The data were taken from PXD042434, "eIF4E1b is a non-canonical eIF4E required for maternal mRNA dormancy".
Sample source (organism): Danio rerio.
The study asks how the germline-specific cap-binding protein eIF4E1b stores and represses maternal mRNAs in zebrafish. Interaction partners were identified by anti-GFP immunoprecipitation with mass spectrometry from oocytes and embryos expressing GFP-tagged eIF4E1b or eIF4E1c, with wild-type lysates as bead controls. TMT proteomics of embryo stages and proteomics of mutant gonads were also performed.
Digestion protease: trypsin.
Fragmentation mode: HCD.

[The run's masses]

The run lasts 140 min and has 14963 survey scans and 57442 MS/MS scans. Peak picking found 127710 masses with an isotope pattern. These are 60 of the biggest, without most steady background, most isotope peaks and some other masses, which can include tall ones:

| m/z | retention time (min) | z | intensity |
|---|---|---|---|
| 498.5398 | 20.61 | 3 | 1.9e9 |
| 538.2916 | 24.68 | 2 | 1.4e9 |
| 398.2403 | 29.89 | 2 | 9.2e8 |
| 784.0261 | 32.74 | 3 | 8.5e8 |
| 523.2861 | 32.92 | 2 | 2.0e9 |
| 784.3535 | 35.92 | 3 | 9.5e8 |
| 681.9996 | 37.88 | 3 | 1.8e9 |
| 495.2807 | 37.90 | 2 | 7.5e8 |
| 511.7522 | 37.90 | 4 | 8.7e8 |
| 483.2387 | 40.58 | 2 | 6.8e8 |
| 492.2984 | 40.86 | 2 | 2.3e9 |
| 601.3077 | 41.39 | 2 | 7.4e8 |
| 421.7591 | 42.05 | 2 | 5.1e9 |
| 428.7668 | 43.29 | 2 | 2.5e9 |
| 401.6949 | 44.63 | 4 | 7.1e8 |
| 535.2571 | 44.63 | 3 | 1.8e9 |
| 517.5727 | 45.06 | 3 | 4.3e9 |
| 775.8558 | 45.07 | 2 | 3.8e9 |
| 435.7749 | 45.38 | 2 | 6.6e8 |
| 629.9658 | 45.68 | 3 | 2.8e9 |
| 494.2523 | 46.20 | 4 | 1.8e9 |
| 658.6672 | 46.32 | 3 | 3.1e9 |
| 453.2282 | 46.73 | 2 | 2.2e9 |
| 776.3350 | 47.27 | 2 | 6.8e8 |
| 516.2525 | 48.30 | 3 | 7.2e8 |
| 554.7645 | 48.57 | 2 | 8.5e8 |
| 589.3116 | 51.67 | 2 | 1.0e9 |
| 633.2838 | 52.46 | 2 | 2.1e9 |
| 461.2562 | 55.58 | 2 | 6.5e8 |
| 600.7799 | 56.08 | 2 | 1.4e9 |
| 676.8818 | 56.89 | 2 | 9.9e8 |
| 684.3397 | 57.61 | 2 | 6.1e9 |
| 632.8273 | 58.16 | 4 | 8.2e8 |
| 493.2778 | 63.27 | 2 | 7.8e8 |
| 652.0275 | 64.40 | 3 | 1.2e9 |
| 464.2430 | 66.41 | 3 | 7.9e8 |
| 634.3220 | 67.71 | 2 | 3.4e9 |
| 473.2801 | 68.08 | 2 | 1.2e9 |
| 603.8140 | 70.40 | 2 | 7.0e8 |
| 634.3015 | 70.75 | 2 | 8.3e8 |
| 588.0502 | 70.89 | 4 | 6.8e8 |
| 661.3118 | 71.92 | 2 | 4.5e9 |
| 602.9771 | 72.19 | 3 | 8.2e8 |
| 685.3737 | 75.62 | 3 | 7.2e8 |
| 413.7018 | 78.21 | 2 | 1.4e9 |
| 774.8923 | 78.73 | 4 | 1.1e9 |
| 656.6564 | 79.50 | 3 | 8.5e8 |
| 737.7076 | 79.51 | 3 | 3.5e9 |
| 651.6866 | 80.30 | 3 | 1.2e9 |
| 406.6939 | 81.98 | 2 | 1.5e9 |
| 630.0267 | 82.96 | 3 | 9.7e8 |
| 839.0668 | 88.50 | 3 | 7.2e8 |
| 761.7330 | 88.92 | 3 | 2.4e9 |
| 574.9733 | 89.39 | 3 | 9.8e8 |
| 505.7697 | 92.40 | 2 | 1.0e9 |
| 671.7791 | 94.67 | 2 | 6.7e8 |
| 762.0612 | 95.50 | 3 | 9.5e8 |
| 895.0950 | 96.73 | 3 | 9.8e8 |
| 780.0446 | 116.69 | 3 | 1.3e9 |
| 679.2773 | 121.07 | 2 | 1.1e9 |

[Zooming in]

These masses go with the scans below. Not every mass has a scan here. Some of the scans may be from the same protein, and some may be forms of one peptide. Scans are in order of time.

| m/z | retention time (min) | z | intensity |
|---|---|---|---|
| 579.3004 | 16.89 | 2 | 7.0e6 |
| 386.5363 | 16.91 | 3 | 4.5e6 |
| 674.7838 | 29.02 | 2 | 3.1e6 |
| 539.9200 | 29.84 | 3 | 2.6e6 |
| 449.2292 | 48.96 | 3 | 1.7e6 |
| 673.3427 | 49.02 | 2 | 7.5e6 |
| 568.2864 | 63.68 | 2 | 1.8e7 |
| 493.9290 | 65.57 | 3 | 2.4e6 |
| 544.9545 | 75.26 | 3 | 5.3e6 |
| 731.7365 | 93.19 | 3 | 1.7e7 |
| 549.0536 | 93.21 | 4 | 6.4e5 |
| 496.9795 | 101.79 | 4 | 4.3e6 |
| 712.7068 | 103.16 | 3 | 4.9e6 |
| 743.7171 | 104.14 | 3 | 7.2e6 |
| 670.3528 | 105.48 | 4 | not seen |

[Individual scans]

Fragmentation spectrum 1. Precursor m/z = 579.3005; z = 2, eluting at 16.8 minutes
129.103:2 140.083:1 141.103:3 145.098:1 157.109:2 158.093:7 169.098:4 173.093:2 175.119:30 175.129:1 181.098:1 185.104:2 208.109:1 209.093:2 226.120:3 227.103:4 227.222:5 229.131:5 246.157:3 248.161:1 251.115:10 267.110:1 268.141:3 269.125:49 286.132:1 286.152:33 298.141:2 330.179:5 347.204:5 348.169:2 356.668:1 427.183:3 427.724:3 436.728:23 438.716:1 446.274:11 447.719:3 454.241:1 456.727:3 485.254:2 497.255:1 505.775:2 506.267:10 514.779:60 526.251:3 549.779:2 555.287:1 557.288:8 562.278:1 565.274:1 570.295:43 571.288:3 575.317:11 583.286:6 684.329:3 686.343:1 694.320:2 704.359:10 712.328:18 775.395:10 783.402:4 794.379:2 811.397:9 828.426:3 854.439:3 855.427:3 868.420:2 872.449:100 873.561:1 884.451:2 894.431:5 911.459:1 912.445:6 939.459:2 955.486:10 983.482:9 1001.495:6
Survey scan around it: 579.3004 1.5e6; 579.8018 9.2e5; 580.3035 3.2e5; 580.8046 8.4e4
Interpreted peaks:
141.103  internal-PA-CO
145.098  internal-TA-CO
157.109  y1-H2O
158.093  y1-NH3
169.098  internal-PA
173.093  internal-TA
175.119  y1
229.131  y2-NH3
246.157  y2
268.141  b2-H2O
269.125  b2-NH3
286.152  b2
298.141  internal-PAE
330.179  y3-NH3
347.204  y3
356.668  b6++
427.183  internal-PAEE
427.724  y8-H2O++
436.728  y8++
446.274  y4
447.719  b8-H2O++
454.241  b4
456.727  b8++
505.775  y9-H2O++
506.267  y9-NH3++
514.779  y9++
526.251  internal-PAEEV
555.287  a5
565.274  b5-H2O
570.295  precursor-H2O++
575.317  y5
583.286  b5
684.329  a6
686.343  y6-H2O
694.320  b6-H2O
704.359  y6
712.328  b6
775.395  y7
783.402  a7
811.397  b7
854.439  y8-H2O
855.427  y8-NH3
872.449  y8
884.451  a8
894.431  b8-H2O
912.445  b8
955.486  a9
983.482  b9
Best candidate: ERPAEEVTAR
Confidence: 99%
Source protein: MICOS complex subunit MIC60 (immt, Q6PFS4)

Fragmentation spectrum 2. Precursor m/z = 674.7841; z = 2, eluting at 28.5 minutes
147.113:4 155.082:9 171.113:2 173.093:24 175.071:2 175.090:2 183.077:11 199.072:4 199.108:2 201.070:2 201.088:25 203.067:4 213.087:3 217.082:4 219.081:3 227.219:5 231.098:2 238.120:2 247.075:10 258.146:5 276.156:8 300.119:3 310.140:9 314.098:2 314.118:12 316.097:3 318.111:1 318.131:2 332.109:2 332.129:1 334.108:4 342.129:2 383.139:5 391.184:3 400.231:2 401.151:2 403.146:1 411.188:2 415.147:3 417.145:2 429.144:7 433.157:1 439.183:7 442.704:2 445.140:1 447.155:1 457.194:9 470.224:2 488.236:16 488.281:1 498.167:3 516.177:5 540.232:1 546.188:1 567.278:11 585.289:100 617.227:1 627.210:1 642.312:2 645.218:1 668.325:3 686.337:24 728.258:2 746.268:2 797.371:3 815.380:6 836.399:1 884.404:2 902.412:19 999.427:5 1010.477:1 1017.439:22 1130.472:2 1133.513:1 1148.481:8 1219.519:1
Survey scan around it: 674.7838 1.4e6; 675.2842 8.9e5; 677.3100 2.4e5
Interpreted peaks:
147.113  y1
171.113  internal-TP-CO
173.093  a2
175.071  internal-DS-CO
183.077  b2-H2O
199.072  internal-SE-H2O
199.108  internal-TP
201.088  b2
203.067  internal-DS
213.087  internal-PD
217.082  internal-SE
219.081  internal-MD-CO
231.098  internal-ET
247.075  internal-MD
258.146  y2-H2O
276.156  y2
300.119  internal-SET-H2O
310.140  internal-PPD
314.098  internal-DSE-H2O
314.118  b3-H2O
316.097  internal-MDS-H2O
318.111  internal-AMD
318.131  internal-SET
332.109  internal-DSE
332.129  b3
334.108  internal-MDS
342.129  internal-PDE
391.184  y3
411.188  internal-TPPD
429.144  b4-H2O
433.157  internal-DSET
439.183  internal-PPDE
442.704  y8-H2O++
447.155  b4
470.224  y4-H2O
488.236  y4
516.177  b5-H2O
567.278  y5-H2O
585.289  y5
645.218  b6-H2O
668.325  y6-H2O
686.337  y6
746.268  b7-H2O
797.371  y7-H2O
815.380  y7
884.404  y8-H2O
902.412  y8
999.427  y9-H2O
1017.439  y9
1130.472  y10-H2O
1148.481  y10
1219.519  y11
Best candidate: EAMDSETPPDEK
Confidence: 99%
Source protein: MICOS complex subunit MIC60 (immt, Q6PFS4)

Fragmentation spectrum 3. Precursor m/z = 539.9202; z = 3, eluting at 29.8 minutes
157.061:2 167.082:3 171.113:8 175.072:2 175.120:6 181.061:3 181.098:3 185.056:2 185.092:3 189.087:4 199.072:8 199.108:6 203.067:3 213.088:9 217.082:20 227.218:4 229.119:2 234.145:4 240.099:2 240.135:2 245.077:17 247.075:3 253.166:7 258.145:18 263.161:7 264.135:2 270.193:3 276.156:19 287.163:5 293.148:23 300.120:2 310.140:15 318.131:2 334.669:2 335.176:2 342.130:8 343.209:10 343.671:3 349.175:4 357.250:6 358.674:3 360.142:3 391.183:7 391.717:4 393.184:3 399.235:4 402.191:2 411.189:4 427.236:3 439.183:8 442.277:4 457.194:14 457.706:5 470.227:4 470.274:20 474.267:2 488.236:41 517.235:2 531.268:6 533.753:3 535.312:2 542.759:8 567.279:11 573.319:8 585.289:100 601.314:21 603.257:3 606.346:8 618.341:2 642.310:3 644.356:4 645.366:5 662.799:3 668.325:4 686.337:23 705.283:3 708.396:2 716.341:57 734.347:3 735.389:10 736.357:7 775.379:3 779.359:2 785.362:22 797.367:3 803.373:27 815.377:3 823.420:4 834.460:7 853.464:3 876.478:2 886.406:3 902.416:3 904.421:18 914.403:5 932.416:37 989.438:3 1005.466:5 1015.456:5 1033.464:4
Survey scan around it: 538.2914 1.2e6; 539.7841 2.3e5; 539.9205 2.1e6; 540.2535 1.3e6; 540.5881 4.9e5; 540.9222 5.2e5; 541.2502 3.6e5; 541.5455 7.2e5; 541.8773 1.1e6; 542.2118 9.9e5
Against scan 2, the neutral mass is about 269.19 Da heavier. Recurring here: that scan's y2, y3, y4, y5, y6, y7 and y8. Moved by the same mass: scan 2's b2 to 470.274 (b4 here), b3 to 601.314 (b5 here), b4 to 716.341 (b6 here).
Interpreted peaks:
171.113  internal-TP-CO
175.072  internal-DS-CO
181.098  internal-TP-H2O
185.056  internal-DS-H2O
185.092  internal-PD-CO
189.087  internal-SE-CO
199.072  internal-SE-H2O
199.108  internal-TP
203.067  internal-DS
213.088  internal-PD
217.082  internal-SE
245.077  internal-DE
247.075  internal-MD
253.166  b2-NH3
258.145  y2-H2O
270.193  b2
276.156  y2
293.148  y5++
300.120  internal-SET-H2O
310.140  internal-PPD
318.131  internal-SET
334.669  y6-H2O++
342.130  internal-PDE
343.671  y6++
358.674  b6++
391.183  y3
393.184  b7-H2O++
399.235  b3
402.191  b7++
411.189  internal-TPPD
439.183  internal-PPDE
442.277  a4
457.706  b8-H2O++
470.227  y4-H2O
470.274  b4
488.236  y4
517.235  b9++
567.279  y5-H2O
573.319  a5
585.289  y5
601.314  b5
662.799  b12-H2O++
668.325  y6-H2O
686.337  y6
716.341  b6
775.379  a7
785.362  b7-H2O
797.367  y7-H2O
803.373  b7
815.377  y7
902.416  y8
904.421  a8
914.403  b8-H2O
932.416  b8
1005.466  a9
1015.456  b9-H2O
1033.464  b9
Best candidate: LREAMDSETPPDEK
Confidence: 99%
Source protein: MICOS complex subunit MIC60 (immt, Q6PFS4)

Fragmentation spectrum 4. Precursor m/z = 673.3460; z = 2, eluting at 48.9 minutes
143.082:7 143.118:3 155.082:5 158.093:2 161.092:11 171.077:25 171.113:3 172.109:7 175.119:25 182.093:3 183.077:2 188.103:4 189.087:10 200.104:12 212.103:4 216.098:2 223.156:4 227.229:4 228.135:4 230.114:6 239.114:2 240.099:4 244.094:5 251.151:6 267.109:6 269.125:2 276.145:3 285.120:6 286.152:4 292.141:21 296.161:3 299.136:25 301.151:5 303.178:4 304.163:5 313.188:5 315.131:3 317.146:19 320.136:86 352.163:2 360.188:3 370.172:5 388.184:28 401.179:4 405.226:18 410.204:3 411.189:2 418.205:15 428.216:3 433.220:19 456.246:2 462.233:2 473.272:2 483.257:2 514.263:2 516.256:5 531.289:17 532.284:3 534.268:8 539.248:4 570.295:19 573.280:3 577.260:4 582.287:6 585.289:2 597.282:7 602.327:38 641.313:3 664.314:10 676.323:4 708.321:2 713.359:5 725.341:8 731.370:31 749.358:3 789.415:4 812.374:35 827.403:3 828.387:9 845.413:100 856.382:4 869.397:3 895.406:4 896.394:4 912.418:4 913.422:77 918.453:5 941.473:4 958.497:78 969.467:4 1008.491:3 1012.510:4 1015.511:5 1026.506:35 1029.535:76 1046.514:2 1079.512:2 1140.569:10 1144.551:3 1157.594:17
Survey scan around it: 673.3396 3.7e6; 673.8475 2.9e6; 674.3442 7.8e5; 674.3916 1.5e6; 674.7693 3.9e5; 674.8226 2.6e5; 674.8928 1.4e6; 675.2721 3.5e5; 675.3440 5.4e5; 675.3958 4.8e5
Interpreted peaks:
158.093  y1-NH3
161.092  a2
171.077  b2-H2O
172.109  internal-QA-CO
175.119  y1
189.087  b2
200.104  internal-QA
212.103  internal-TQ-H2O
216.098  internal-NE-CO
228.135  internal-LN
230.114  internal-TQ
244.094  internal-NE
286.152  y2-H2O
299.136  b3-H2O
301.151  internal-TQA
304.163  y2
313.188  internal-QAL
315.131  internal-NEA
317.146  b3
360.188  a4
370.172  b4-H2O
388.184  b4
401.179  y3-NH3
418.205  y3
428.216  internal-ALNE
483.257  b5-H2O
514.263  y4-NH3
531.289  y4
570.295  y10-H2O++
602.327  y5
713.359  y6-H2O
731.370  y6
827.403  y7-H2O
828.387  y7-NH3
845.413  y7
941.473  y8-NH3
958.497  y8
1012.510  y9-NH3
1029.535  y9
1140.569  y10-NH3
1157.594  y10
Best candidate: STQALNEALNER
Confidence: 90%
Source protein: MICOS complex subunit MIC60 (immt, Q6PFS4)

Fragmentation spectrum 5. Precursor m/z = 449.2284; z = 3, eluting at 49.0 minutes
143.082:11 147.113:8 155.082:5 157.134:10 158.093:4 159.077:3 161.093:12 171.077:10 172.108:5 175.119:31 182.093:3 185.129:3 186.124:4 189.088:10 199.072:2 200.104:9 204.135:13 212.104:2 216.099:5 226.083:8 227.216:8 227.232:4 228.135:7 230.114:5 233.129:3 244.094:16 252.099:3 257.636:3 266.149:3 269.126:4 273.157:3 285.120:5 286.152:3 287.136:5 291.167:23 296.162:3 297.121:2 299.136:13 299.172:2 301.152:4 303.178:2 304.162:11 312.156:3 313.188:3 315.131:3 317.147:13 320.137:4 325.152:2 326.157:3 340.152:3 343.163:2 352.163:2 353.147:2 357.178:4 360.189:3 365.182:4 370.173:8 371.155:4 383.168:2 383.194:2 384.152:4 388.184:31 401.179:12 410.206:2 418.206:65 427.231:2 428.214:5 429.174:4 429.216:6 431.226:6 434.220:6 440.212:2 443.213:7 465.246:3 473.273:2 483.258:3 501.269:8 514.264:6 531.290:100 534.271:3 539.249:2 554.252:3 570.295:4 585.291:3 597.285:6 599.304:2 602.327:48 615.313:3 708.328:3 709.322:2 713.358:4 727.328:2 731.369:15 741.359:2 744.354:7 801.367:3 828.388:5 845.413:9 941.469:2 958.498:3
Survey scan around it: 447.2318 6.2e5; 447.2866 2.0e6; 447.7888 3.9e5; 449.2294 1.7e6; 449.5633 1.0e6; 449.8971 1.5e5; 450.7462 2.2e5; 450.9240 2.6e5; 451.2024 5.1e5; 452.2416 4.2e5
The same neutral mass as scan 4, in a different charge state and at about the same time. Recurring here: scan 4's y1, y2, y3, y4, y5, y6, y7 and y8.
Interpreted peaks:
157.134  internal-AL-CO
158.093  y1-NH3
161.093  a2
171.077  b2-H2O
172.108  internal-QA-CO
175.119  y1
185.129  internal-AL
189.088  b2
200.104  internal-QA
212.104  internal-TQ-H2O
216.099  internal-NE-CO
226.083  internal-NE-H2O
228.135  internal-LN
230.114  internal-TQ
244.094  internal-NE
257.636  y4-NH3++
266.149  y4++
286.152  y2-H2O
287.136  y2-NH3
297.121  internal-NEA-H2O
299.136  b3-H2O
299.172  internal-ALN
301.152  internal-TQA
304.162  y2
313.188  internal-QAL
315.131  internal-NEA
317.147  b3
357.178  internal-LNE
360.189  a4
370.173  b4-H2O
371.155  b4-NH3
388.184  b4
401.179  y3-NH3
418.206  y3
427.231  internal-QALN
428.214  internal-ALNE
473.273  a5
483.258  b5-H2O
501.269  b5
514.264  y4-NH3
531.290  y4
570.295  y10-H2O++
602.327  y5
615.313  b6
713.358  y6-H2O
727.328  b7-NH3
731.369  y6
744.354  b7
828.388  y7-NH3
845.413  y7
941.469  y8-NH3
958.498  y8
Best candidate: STQALNEALNER
Confidence: 99%
Source protein: MICOS complex subunit MIC60 (immt, Q6PFS4)

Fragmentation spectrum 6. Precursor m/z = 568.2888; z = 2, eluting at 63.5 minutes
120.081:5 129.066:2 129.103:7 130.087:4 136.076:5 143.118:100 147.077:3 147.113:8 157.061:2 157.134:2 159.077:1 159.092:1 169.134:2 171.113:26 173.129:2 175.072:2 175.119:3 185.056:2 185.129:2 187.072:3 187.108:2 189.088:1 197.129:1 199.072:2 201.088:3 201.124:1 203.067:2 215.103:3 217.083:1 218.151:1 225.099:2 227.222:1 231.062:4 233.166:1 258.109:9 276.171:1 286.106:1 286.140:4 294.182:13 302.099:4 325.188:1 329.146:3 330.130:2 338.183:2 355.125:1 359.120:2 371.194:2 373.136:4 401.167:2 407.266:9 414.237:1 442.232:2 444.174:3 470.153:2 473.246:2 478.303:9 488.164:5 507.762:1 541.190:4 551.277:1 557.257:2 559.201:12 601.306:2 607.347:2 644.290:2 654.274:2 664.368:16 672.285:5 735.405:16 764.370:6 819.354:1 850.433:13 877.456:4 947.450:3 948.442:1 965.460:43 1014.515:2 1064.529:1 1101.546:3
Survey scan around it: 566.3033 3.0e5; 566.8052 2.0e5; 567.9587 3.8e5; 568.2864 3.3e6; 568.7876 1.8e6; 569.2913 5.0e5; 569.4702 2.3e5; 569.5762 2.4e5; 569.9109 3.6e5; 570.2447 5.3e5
Interpreted peaks:
120.081  Imm-F
129.066  internal-AG
129.103  y1-H2O
130.087  y1-NH3
143.118  a2
147.113  y1
157.134  internal-AL-CO
159.077  internal-DA-CO
171.113  b2
185.129  internal-AL
187.072  internal-DA
187.108  internal-VD-CO
201.088  internal-EA
203.067  internal-DD-CO
215.103  internal-VD
231.062  internal-DD
258.109  internal-AGE
276.171  y2-H2O
286.140  b3
294.182  y2
302.099  internal-DDA
329.146  internal-AGEA
330.130  internal-VDD
359.120  internal-DDAG
371.194  internal-GEAL
373.136  internal-DAGE
401.167  b4
407.266  y3
478.303  y4
607.347  y5
664.368  y6
735.405  y7
850.433  y8
947.450  y9-H2O
948.442  y9-NH3
965.460  y9
1064.529  y10
Best candidate: AVDDAGEALFK
Confidence: 99%
Source protein: MICOS complex subunit MIC60 (immt, Q6PFS4)

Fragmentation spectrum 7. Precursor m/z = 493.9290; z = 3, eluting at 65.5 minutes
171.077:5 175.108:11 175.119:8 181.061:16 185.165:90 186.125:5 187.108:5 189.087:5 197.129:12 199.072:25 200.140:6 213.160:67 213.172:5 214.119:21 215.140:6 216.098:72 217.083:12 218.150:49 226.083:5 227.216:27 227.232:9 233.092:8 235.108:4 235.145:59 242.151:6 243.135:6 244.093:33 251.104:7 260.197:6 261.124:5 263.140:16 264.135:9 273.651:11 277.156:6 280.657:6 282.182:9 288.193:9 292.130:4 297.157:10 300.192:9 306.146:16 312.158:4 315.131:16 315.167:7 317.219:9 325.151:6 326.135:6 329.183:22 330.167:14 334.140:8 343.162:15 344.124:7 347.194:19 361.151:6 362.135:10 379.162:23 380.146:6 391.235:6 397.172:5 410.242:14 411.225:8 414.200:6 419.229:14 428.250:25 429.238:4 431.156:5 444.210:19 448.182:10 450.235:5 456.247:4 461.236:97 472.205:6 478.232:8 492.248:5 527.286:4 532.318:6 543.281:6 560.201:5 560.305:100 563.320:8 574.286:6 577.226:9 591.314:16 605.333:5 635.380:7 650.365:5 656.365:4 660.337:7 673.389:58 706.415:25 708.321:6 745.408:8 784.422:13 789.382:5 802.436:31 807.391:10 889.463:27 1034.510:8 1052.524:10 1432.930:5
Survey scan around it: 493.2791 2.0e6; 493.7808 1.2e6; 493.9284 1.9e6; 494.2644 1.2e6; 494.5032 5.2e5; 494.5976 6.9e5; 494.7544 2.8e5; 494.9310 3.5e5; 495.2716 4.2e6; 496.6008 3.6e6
Interpreted peaks:
185.165  a2
186.125  internal-VN-CO
187.108  internal-VS
189.087  internal-SE-CO
199.072  internal-SE-H2O
200.140  y2-H2O
213.160  b2
214.119  internal-VN
215.140  internal-EL-CO
216.098  internal-SQ
217.083  internal-SE
218.150  y2
226.083  internal-NE-H2O
233.092  internal-YS-H2O
243.135  internal-EL
244.093  internal-NE
251.104  internal-YS
264.135  internal-QY-CO
280.657  y5++
282.182  b3-H2O
292.130  internal-QY
297.157  internal-VSQ-H2O
300.192  b3
315.131  internal-NEA
315.167  internal-VSQ
325.151  internal-VNE-H2O
329.183  y3-H2O
330.167  y3-NH3
343.162  internal-VNE
347.194  y3
361.151  internal-SQY-H2O
362.135  internal-YSE-H2O
379.162  internal-SQY
380.146  internal-YSE
410.242  b4-H2O
411.225  b4-NH3
414.200  internal-VNEA
428.250  b4
429.238  internal-SELV
444.210  y4-NH3
456.247  internal-ELVN
461.236  y4
478.232  internal-VSQY
543.281  y5-NH3
560.305  y5
563.320  a5
574.286  b5-NH3
591.314  b5
656.365  y6-NH3
660.337  b6-H2O
673.389  y6
784.422  y7-H2O
789.382  b7-H2O
802.436  y7
807.391  b7
889.463  y8
1034.510  y9-H2O
1052.524  y9
Best candidate: IVSQYSELVNEAK
Confidence: 99%
Source protein: MICOS complex subunit MIC60 (immt, Q6PFS4)

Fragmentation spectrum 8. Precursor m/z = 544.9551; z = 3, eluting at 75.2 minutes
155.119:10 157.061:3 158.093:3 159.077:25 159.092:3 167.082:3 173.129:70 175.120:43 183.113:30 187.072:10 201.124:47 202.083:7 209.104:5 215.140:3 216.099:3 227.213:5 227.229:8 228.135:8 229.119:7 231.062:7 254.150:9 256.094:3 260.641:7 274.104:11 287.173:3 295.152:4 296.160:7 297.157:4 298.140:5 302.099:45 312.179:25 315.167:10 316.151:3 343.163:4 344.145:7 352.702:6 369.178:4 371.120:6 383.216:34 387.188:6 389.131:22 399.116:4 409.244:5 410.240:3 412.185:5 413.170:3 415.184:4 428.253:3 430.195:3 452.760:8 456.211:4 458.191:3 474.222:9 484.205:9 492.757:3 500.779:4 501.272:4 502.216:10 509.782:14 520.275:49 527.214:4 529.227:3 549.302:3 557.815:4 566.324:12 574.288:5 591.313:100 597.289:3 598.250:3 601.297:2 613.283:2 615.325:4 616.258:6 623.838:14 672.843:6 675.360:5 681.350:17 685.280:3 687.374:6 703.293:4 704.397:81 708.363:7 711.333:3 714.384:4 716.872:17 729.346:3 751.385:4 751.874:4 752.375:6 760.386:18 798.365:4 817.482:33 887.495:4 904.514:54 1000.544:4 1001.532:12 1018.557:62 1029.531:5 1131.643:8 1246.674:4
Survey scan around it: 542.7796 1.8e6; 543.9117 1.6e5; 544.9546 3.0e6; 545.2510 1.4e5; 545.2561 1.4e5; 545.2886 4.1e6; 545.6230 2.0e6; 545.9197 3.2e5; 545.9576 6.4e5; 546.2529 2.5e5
Interpreted peaks:
158.093  y1-NH3
159.077  internal-SA
173.129  a2
175.120  y1
183.113  b2-H2O
187.072  internal-AD
201.124  b2
202.083  internal-NS
209.104  internal-AH
228.135  internal-LN
229.119  internal-DL
231.062  internal-DD
254.150  b3-H2O
256.094  internal-SAD-H2O
260.641  y4++
274.104  internal-SAD
295.152  y2-NH3
296.160  y5++
297.157  internal-LNS-H2O
302.099  internal-ADD
312.179  y2
315.167  internal-LNS
343.163  internal-DLN
344.145  internal-DDL
352.702  y6++
369.178  b4-H2O
383.216  y3
387.188  b4
389.131  internal-SADD
409.244  y7++
415.184  internal-ADDL
428.253  internal-LNSL
430.195  internal-DLNS
452.760  y8++
458.191  internal-DDLN
474.222  a5
484.205  b5-H2O
500.779  y9-H2O++
501.272  y9-NH3++
502.216  b5
509.782  y9++
520.275  y4
557.815  y10-NH3++
566.324  y10++
574.288  y5-NH3
591.313  y5
597.289  b6-H2O
615.325  y11-NH3++
623.838  y11++
672.843  y12-NH3++
681.350  y12++
687.374  y6-NH3
704.397  y6
708.363  y13-NH3++
711.333  b7-H2O
716.872  y13++
729.346  b7
751.385  y14-H2O++
751.874  y14-NH3++
752.375  y14-NH3++ iso1
760.386  y14++
798.365  b8-H2O
817.482  y7
887.495  y8-NH3
904.514  y8
1000.544  y9-H2O
1001.532  y9-NH3
1018.557  y9
1131.643  y10
1246.674  y11
Best candidate: LSADDLNSLIAHAHR
Confidence: 99%
Source protein: MICOS complex subunit MIC60 (immt, Q6PFS4)

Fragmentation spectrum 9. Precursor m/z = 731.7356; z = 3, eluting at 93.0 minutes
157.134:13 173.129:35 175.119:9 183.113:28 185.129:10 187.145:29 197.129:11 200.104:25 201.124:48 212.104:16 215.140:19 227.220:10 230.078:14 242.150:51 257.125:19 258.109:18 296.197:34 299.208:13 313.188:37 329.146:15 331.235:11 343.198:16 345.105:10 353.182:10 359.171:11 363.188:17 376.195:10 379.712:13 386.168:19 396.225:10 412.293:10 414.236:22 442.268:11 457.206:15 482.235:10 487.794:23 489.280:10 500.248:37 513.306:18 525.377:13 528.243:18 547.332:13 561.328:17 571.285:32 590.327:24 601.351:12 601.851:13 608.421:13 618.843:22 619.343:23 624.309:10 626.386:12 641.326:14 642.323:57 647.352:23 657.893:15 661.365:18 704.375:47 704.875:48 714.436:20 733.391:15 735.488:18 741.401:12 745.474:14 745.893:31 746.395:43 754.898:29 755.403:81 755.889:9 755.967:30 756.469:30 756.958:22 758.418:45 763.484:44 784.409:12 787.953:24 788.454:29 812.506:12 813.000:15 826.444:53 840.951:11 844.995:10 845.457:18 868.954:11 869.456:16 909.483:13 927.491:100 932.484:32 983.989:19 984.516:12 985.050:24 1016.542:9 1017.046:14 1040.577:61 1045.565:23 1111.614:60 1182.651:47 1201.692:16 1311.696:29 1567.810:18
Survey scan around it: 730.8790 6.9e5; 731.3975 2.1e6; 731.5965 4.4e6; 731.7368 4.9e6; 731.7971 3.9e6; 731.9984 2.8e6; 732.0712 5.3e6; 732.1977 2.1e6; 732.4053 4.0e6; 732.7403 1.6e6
Interpreted peaks:
173.129  a2
183.113  b2-H2O
201.124  b2
242.150  internal-AIG
257.125  internal-GAQ
296.197  b3-H2O
313.188  internal-LQA
329.146  internal-AQE
343.198  internal-TLQ
363.188  y3
386.168  internal-GAQE
414.236  internal-TLQA
442.268  b4
482.235  y4-H2O
500.248  y4
513.306  b5
571.285  y5
624.309  y6-H2O
626.386  b6
642.323  y6
755.403  y7
784.409  y16++
826.444  y8
840.951  y17++
909.483  y9-H2O
927.491  y9
1040.577  y10
1111.614  y11
1182.651  y12
1311.696  y13
1567.810  y16
Best candidate: VTLQAIGAQEAALTAIAAHTDK
Confidence: 99%
Source protein: MICOS complex subunit MIC60 (immt, Q6PFS4)

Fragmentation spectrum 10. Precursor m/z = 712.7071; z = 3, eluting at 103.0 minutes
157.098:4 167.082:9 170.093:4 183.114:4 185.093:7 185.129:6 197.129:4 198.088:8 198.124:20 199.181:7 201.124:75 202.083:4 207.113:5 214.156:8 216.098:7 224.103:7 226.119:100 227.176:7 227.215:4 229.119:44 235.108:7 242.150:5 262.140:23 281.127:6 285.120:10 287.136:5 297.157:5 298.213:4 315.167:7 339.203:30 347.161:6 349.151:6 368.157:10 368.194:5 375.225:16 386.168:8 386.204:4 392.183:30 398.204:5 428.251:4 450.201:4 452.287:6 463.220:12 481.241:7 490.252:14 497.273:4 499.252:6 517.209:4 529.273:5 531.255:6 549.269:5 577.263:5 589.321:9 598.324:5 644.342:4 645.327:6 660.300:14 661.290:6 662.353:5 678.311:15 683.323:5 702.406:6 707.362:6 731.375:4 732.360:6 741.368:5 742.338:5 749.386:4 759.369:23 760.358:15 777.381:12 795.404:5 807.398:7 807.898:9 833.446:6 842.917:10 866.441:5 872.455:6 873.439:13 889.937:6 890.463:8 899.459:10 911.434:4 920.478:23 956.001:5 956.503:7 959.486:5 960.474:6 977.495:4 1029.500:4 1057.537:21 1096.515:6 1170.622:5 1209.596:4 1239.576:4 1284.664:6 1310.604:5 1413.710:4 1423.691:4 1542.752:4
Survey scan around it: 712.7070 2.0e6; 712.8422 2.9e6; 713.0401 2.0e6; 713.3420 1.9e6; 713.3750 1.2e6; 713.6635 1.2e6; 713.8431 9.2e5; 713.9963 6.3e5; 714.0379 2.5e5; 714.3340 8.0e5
Interpreted peaks:
198.124  a2
226.119  b2
262.140  y2
298.213  internal-ILA
339.203  b3
375.225  y3
452.287  b4
490.252  y4
529.273  y9++
589.321  y5
702.406  y6
707.362  y12++
807.398  y14++
807.898  y14++ iso1
833.446  y7
842.917  y15++
899.459  y16++
920.478  y8
956.001  y17++
956.503  y17++ iso1
1057.537  y9
1170.622  y10
1284.664  y11
1413.710  y12
1542.752  y13
Best candidate: PQILAAEENLHSMIVDLDK
Confidence: 99%
Source protein: MICOS complex subunit MIC60 (immt, Q6PFS4)

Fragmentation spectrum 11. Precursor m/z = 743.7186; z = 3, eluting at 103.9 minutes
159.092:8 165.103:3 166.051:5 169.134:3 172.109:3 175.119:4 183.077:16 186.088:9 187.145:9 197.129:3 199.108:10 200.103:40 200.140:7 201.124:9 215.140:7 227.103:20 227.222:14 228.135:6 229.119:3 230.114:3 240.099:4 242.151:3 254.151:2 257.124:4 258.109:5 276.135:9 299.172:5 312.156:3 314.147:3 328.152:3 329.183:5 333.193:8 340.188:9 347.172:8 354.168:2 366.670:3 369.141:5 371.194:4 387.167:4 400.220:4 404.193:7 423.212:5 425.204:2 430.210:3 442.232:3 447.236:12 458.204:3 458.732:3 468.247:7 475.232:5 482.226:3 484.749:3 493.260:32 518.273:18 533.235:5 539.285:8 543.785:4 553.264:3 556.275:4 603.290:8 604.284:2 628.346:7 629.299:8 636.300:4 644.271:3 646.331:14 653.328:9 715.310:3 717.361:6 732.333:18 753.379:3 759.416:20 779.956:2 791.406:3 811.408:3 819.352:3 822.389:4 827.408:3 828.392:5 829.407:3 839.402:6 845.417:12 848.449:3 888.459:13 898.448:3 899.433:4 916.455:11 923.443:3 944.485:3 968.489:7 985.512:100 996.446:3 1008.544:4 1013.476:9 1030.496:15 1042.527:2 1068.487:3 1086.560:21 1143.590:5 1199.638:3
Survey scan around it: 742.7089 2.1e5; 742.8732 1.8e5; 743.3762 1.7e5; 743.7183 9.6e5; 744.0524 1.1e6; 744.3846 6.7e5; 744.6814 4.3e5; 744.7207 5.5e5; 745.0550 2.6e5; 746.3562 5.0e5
Interpreted peaks:
159.092  Imm-W
172.109  a2
183.077  b2-NH3
186.088  internal-AN
187.145  internal-IT-CO
197.129  internal-IT-H2O
199.108  internal-TP
200.103  b2
200.140  internal-NI-CO
215.140  internal-IT
227.103  internal-PE
228.135  internal-NI
230.114  internal-QE-CO
240.099  internal-QE-H2O
242.151  internal-IQ
257.124  internal-QQ
258.109  internal-QE
276.135  internal-QF
299.172  internal-LAN
314.147  internal-QAN
328.152  internal-TPE
329.183  internal-NIT
333.193  y2
340.188  internal-PEI
347.172  b3
371.194  internal-QEL
400.220  internal-ANIT
404.193  internal-QFQ
430.210  y3-NH3
442.232  internal-QELA
447.236  y3
458.204  b4-NH3
468.247  internal-PEIQ
475.232  b4
484.749  y8-NH3++
493.260  y8++
518.273  y4
533.235  internal-FQQE
539.285  internal-PEIQA
543.785  y9++
603.290  b5
646.331  y5
653.328  internal-PEIQAN
715.310  b6-NH3
732.333  b6
759.416  y6
827.408  b7-H2O
828.392  b7-NH3
845.417  b7
888.459  y7
898.448  b8-H2O
899.433  b8-NH3
916.455  b8
968.489  y8-NH3
985.512  y8
1013.476  b9-NH3
1030.496  b9
1086.560  y9
1143.590  b10
1199.638  y10
Best candidate: AQFQQELANITPEIQANWK
Confidence: 99%
Source protein: MICOS complex subunit MIC60 (immt, Q6PFS4)

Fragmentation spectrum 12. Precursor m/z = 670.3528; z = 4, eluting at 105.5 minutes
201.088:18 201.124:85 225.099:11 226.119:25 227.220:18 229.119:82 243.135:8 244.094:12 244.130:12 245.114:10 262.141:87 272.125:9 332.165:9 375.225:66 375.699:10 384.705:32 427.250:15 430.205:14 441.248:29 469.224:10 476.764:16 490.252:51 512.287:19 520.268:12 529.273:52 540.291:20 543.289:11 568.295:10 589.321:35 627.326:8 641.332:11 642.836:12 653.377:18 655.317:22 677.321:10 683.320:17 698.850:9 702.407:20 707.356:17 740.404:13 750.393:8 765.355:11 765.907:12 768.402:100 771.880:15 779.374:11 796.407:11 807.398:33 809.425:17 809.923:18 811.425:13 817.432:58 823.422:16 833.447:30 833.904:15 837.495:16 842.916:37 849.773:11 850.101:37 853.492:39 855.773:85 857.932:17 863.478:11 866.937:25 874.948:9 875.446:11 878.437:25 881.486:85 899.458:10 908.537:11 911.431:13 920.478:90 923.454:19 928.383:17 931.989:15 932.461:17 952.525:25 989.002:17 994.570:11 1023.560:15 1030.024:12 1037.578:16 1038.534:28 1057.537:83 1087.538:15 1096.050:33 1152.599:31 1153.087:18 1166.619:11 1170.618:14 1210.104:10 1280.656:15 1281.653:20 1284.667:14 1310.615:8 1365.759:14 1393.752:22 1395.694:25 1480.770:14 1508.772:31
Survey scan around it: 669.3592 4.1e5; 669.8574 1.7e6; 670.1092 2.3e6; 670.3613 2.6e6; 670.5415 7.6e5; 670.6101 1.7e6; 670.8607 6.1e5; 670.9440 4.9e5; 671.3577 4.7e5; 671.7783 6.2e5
Compared with scan 10, the neutral mass is about 542.28 Da heavier. Shared peaks include that scan's y9, y9++, y10, y11, y12++, y14++, y15++ and y16++. Moved by the same mass: that scan's b2 to 768.402 (b7 here), b3 to 881.486 (b8 here), b4 to 994.570 (b9 here).
Interpreted peaks:
201.088  internal-AE
201.124  a2
225.099  internal-HS
226.119  internal-PQ
229.119  b2
244.094  internal-EN
244.130  y2-H2O
245.114  y2-NH3
262.141  y2
272.125  internal-AAE
332.165  internal-SMI
375.225  y3
375.699  b7-H2O++
384.705  b7++
430.205  internal-DSAR
441.248  b8++
469.224  internal-LHSM
490.252  y4
520.268  y9-H2O++
529.273  y9++
543.289  b5
589.321  y5
642.836  y11++
698.850  y12-NH3++
702.407  y6
707.356  y12++
740.404  a7
750.393  b7-H2O
768.402  b7
771.880  y13++
807.398  y14++
817.432  y22+++
833.447  y7
833.904  y15-H2O++
842.916  y15++
853.492  a8
855.773  y23+++
863.478  b8-H2O
881.486  b8
899.458  y16++
920.478  y8
989.002  b18++
994.570  b9
1057.537  y9
1152.599  b21++
1170.618  y10
1284.667  y11
1395.694  y12-H2O
1508.772  b14
Best candidate: IDSARPQILAAEENLHSMIVDLDK
Confidence: 99%
Source protein: MICOS complex subunit MIC60 (immt, Q6PFS4)

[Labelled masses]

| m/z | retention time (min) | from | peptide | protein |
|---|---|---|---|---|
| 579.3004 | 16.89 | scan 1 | ERPAEEVTAR | immt |
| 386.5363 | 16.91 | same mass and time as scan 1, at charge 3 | ERPAEEVTAR | immt |
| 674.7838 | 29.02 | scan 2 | EAMDSETPPDEK | immt |
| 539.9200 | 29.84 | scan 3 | LREAMDSETPPDEK | immt |
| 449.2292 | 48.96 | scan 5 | STQALNEALNER | immt |
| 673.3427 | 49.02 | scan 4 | STQALNEALNER | immt |
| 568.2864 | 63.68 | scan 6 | AVDDAGEALFK | immt |
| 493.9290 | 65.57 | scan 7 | IVSQYSELVNEAK | immt |
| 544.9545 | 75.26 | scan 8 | LSADDLNSLIAHAHR | immt |
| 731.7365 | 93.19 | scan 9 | VTLQAIGAQEAALTAIAAHTDK | immt |
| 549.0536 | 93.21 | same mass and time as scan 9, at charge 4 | VTLQAIGAQEAALTAIAAHTDK | immt |
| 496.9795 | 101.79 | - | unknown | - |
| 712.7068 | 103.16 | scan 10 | PQILAAEENLHSMIVDLDK | immt |
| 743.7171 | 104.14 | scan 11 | AQFQQELANITPEIQANWK | immt |
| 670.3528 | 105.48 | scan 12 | IDSARPQILAAEENLHSMIVDLDK | immt |

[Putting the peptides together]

- Scans 1, 2, 3, 4, 5, 6, 7, 8, 9, 10, 11 and 12: 11 peptides of MICOS complex subunit MIC60 (immt, Q6PFS4). These scans cover residues 205-214, 243-290, 293-303, 323-346, 360-391 and 397-411 of its 757 residues.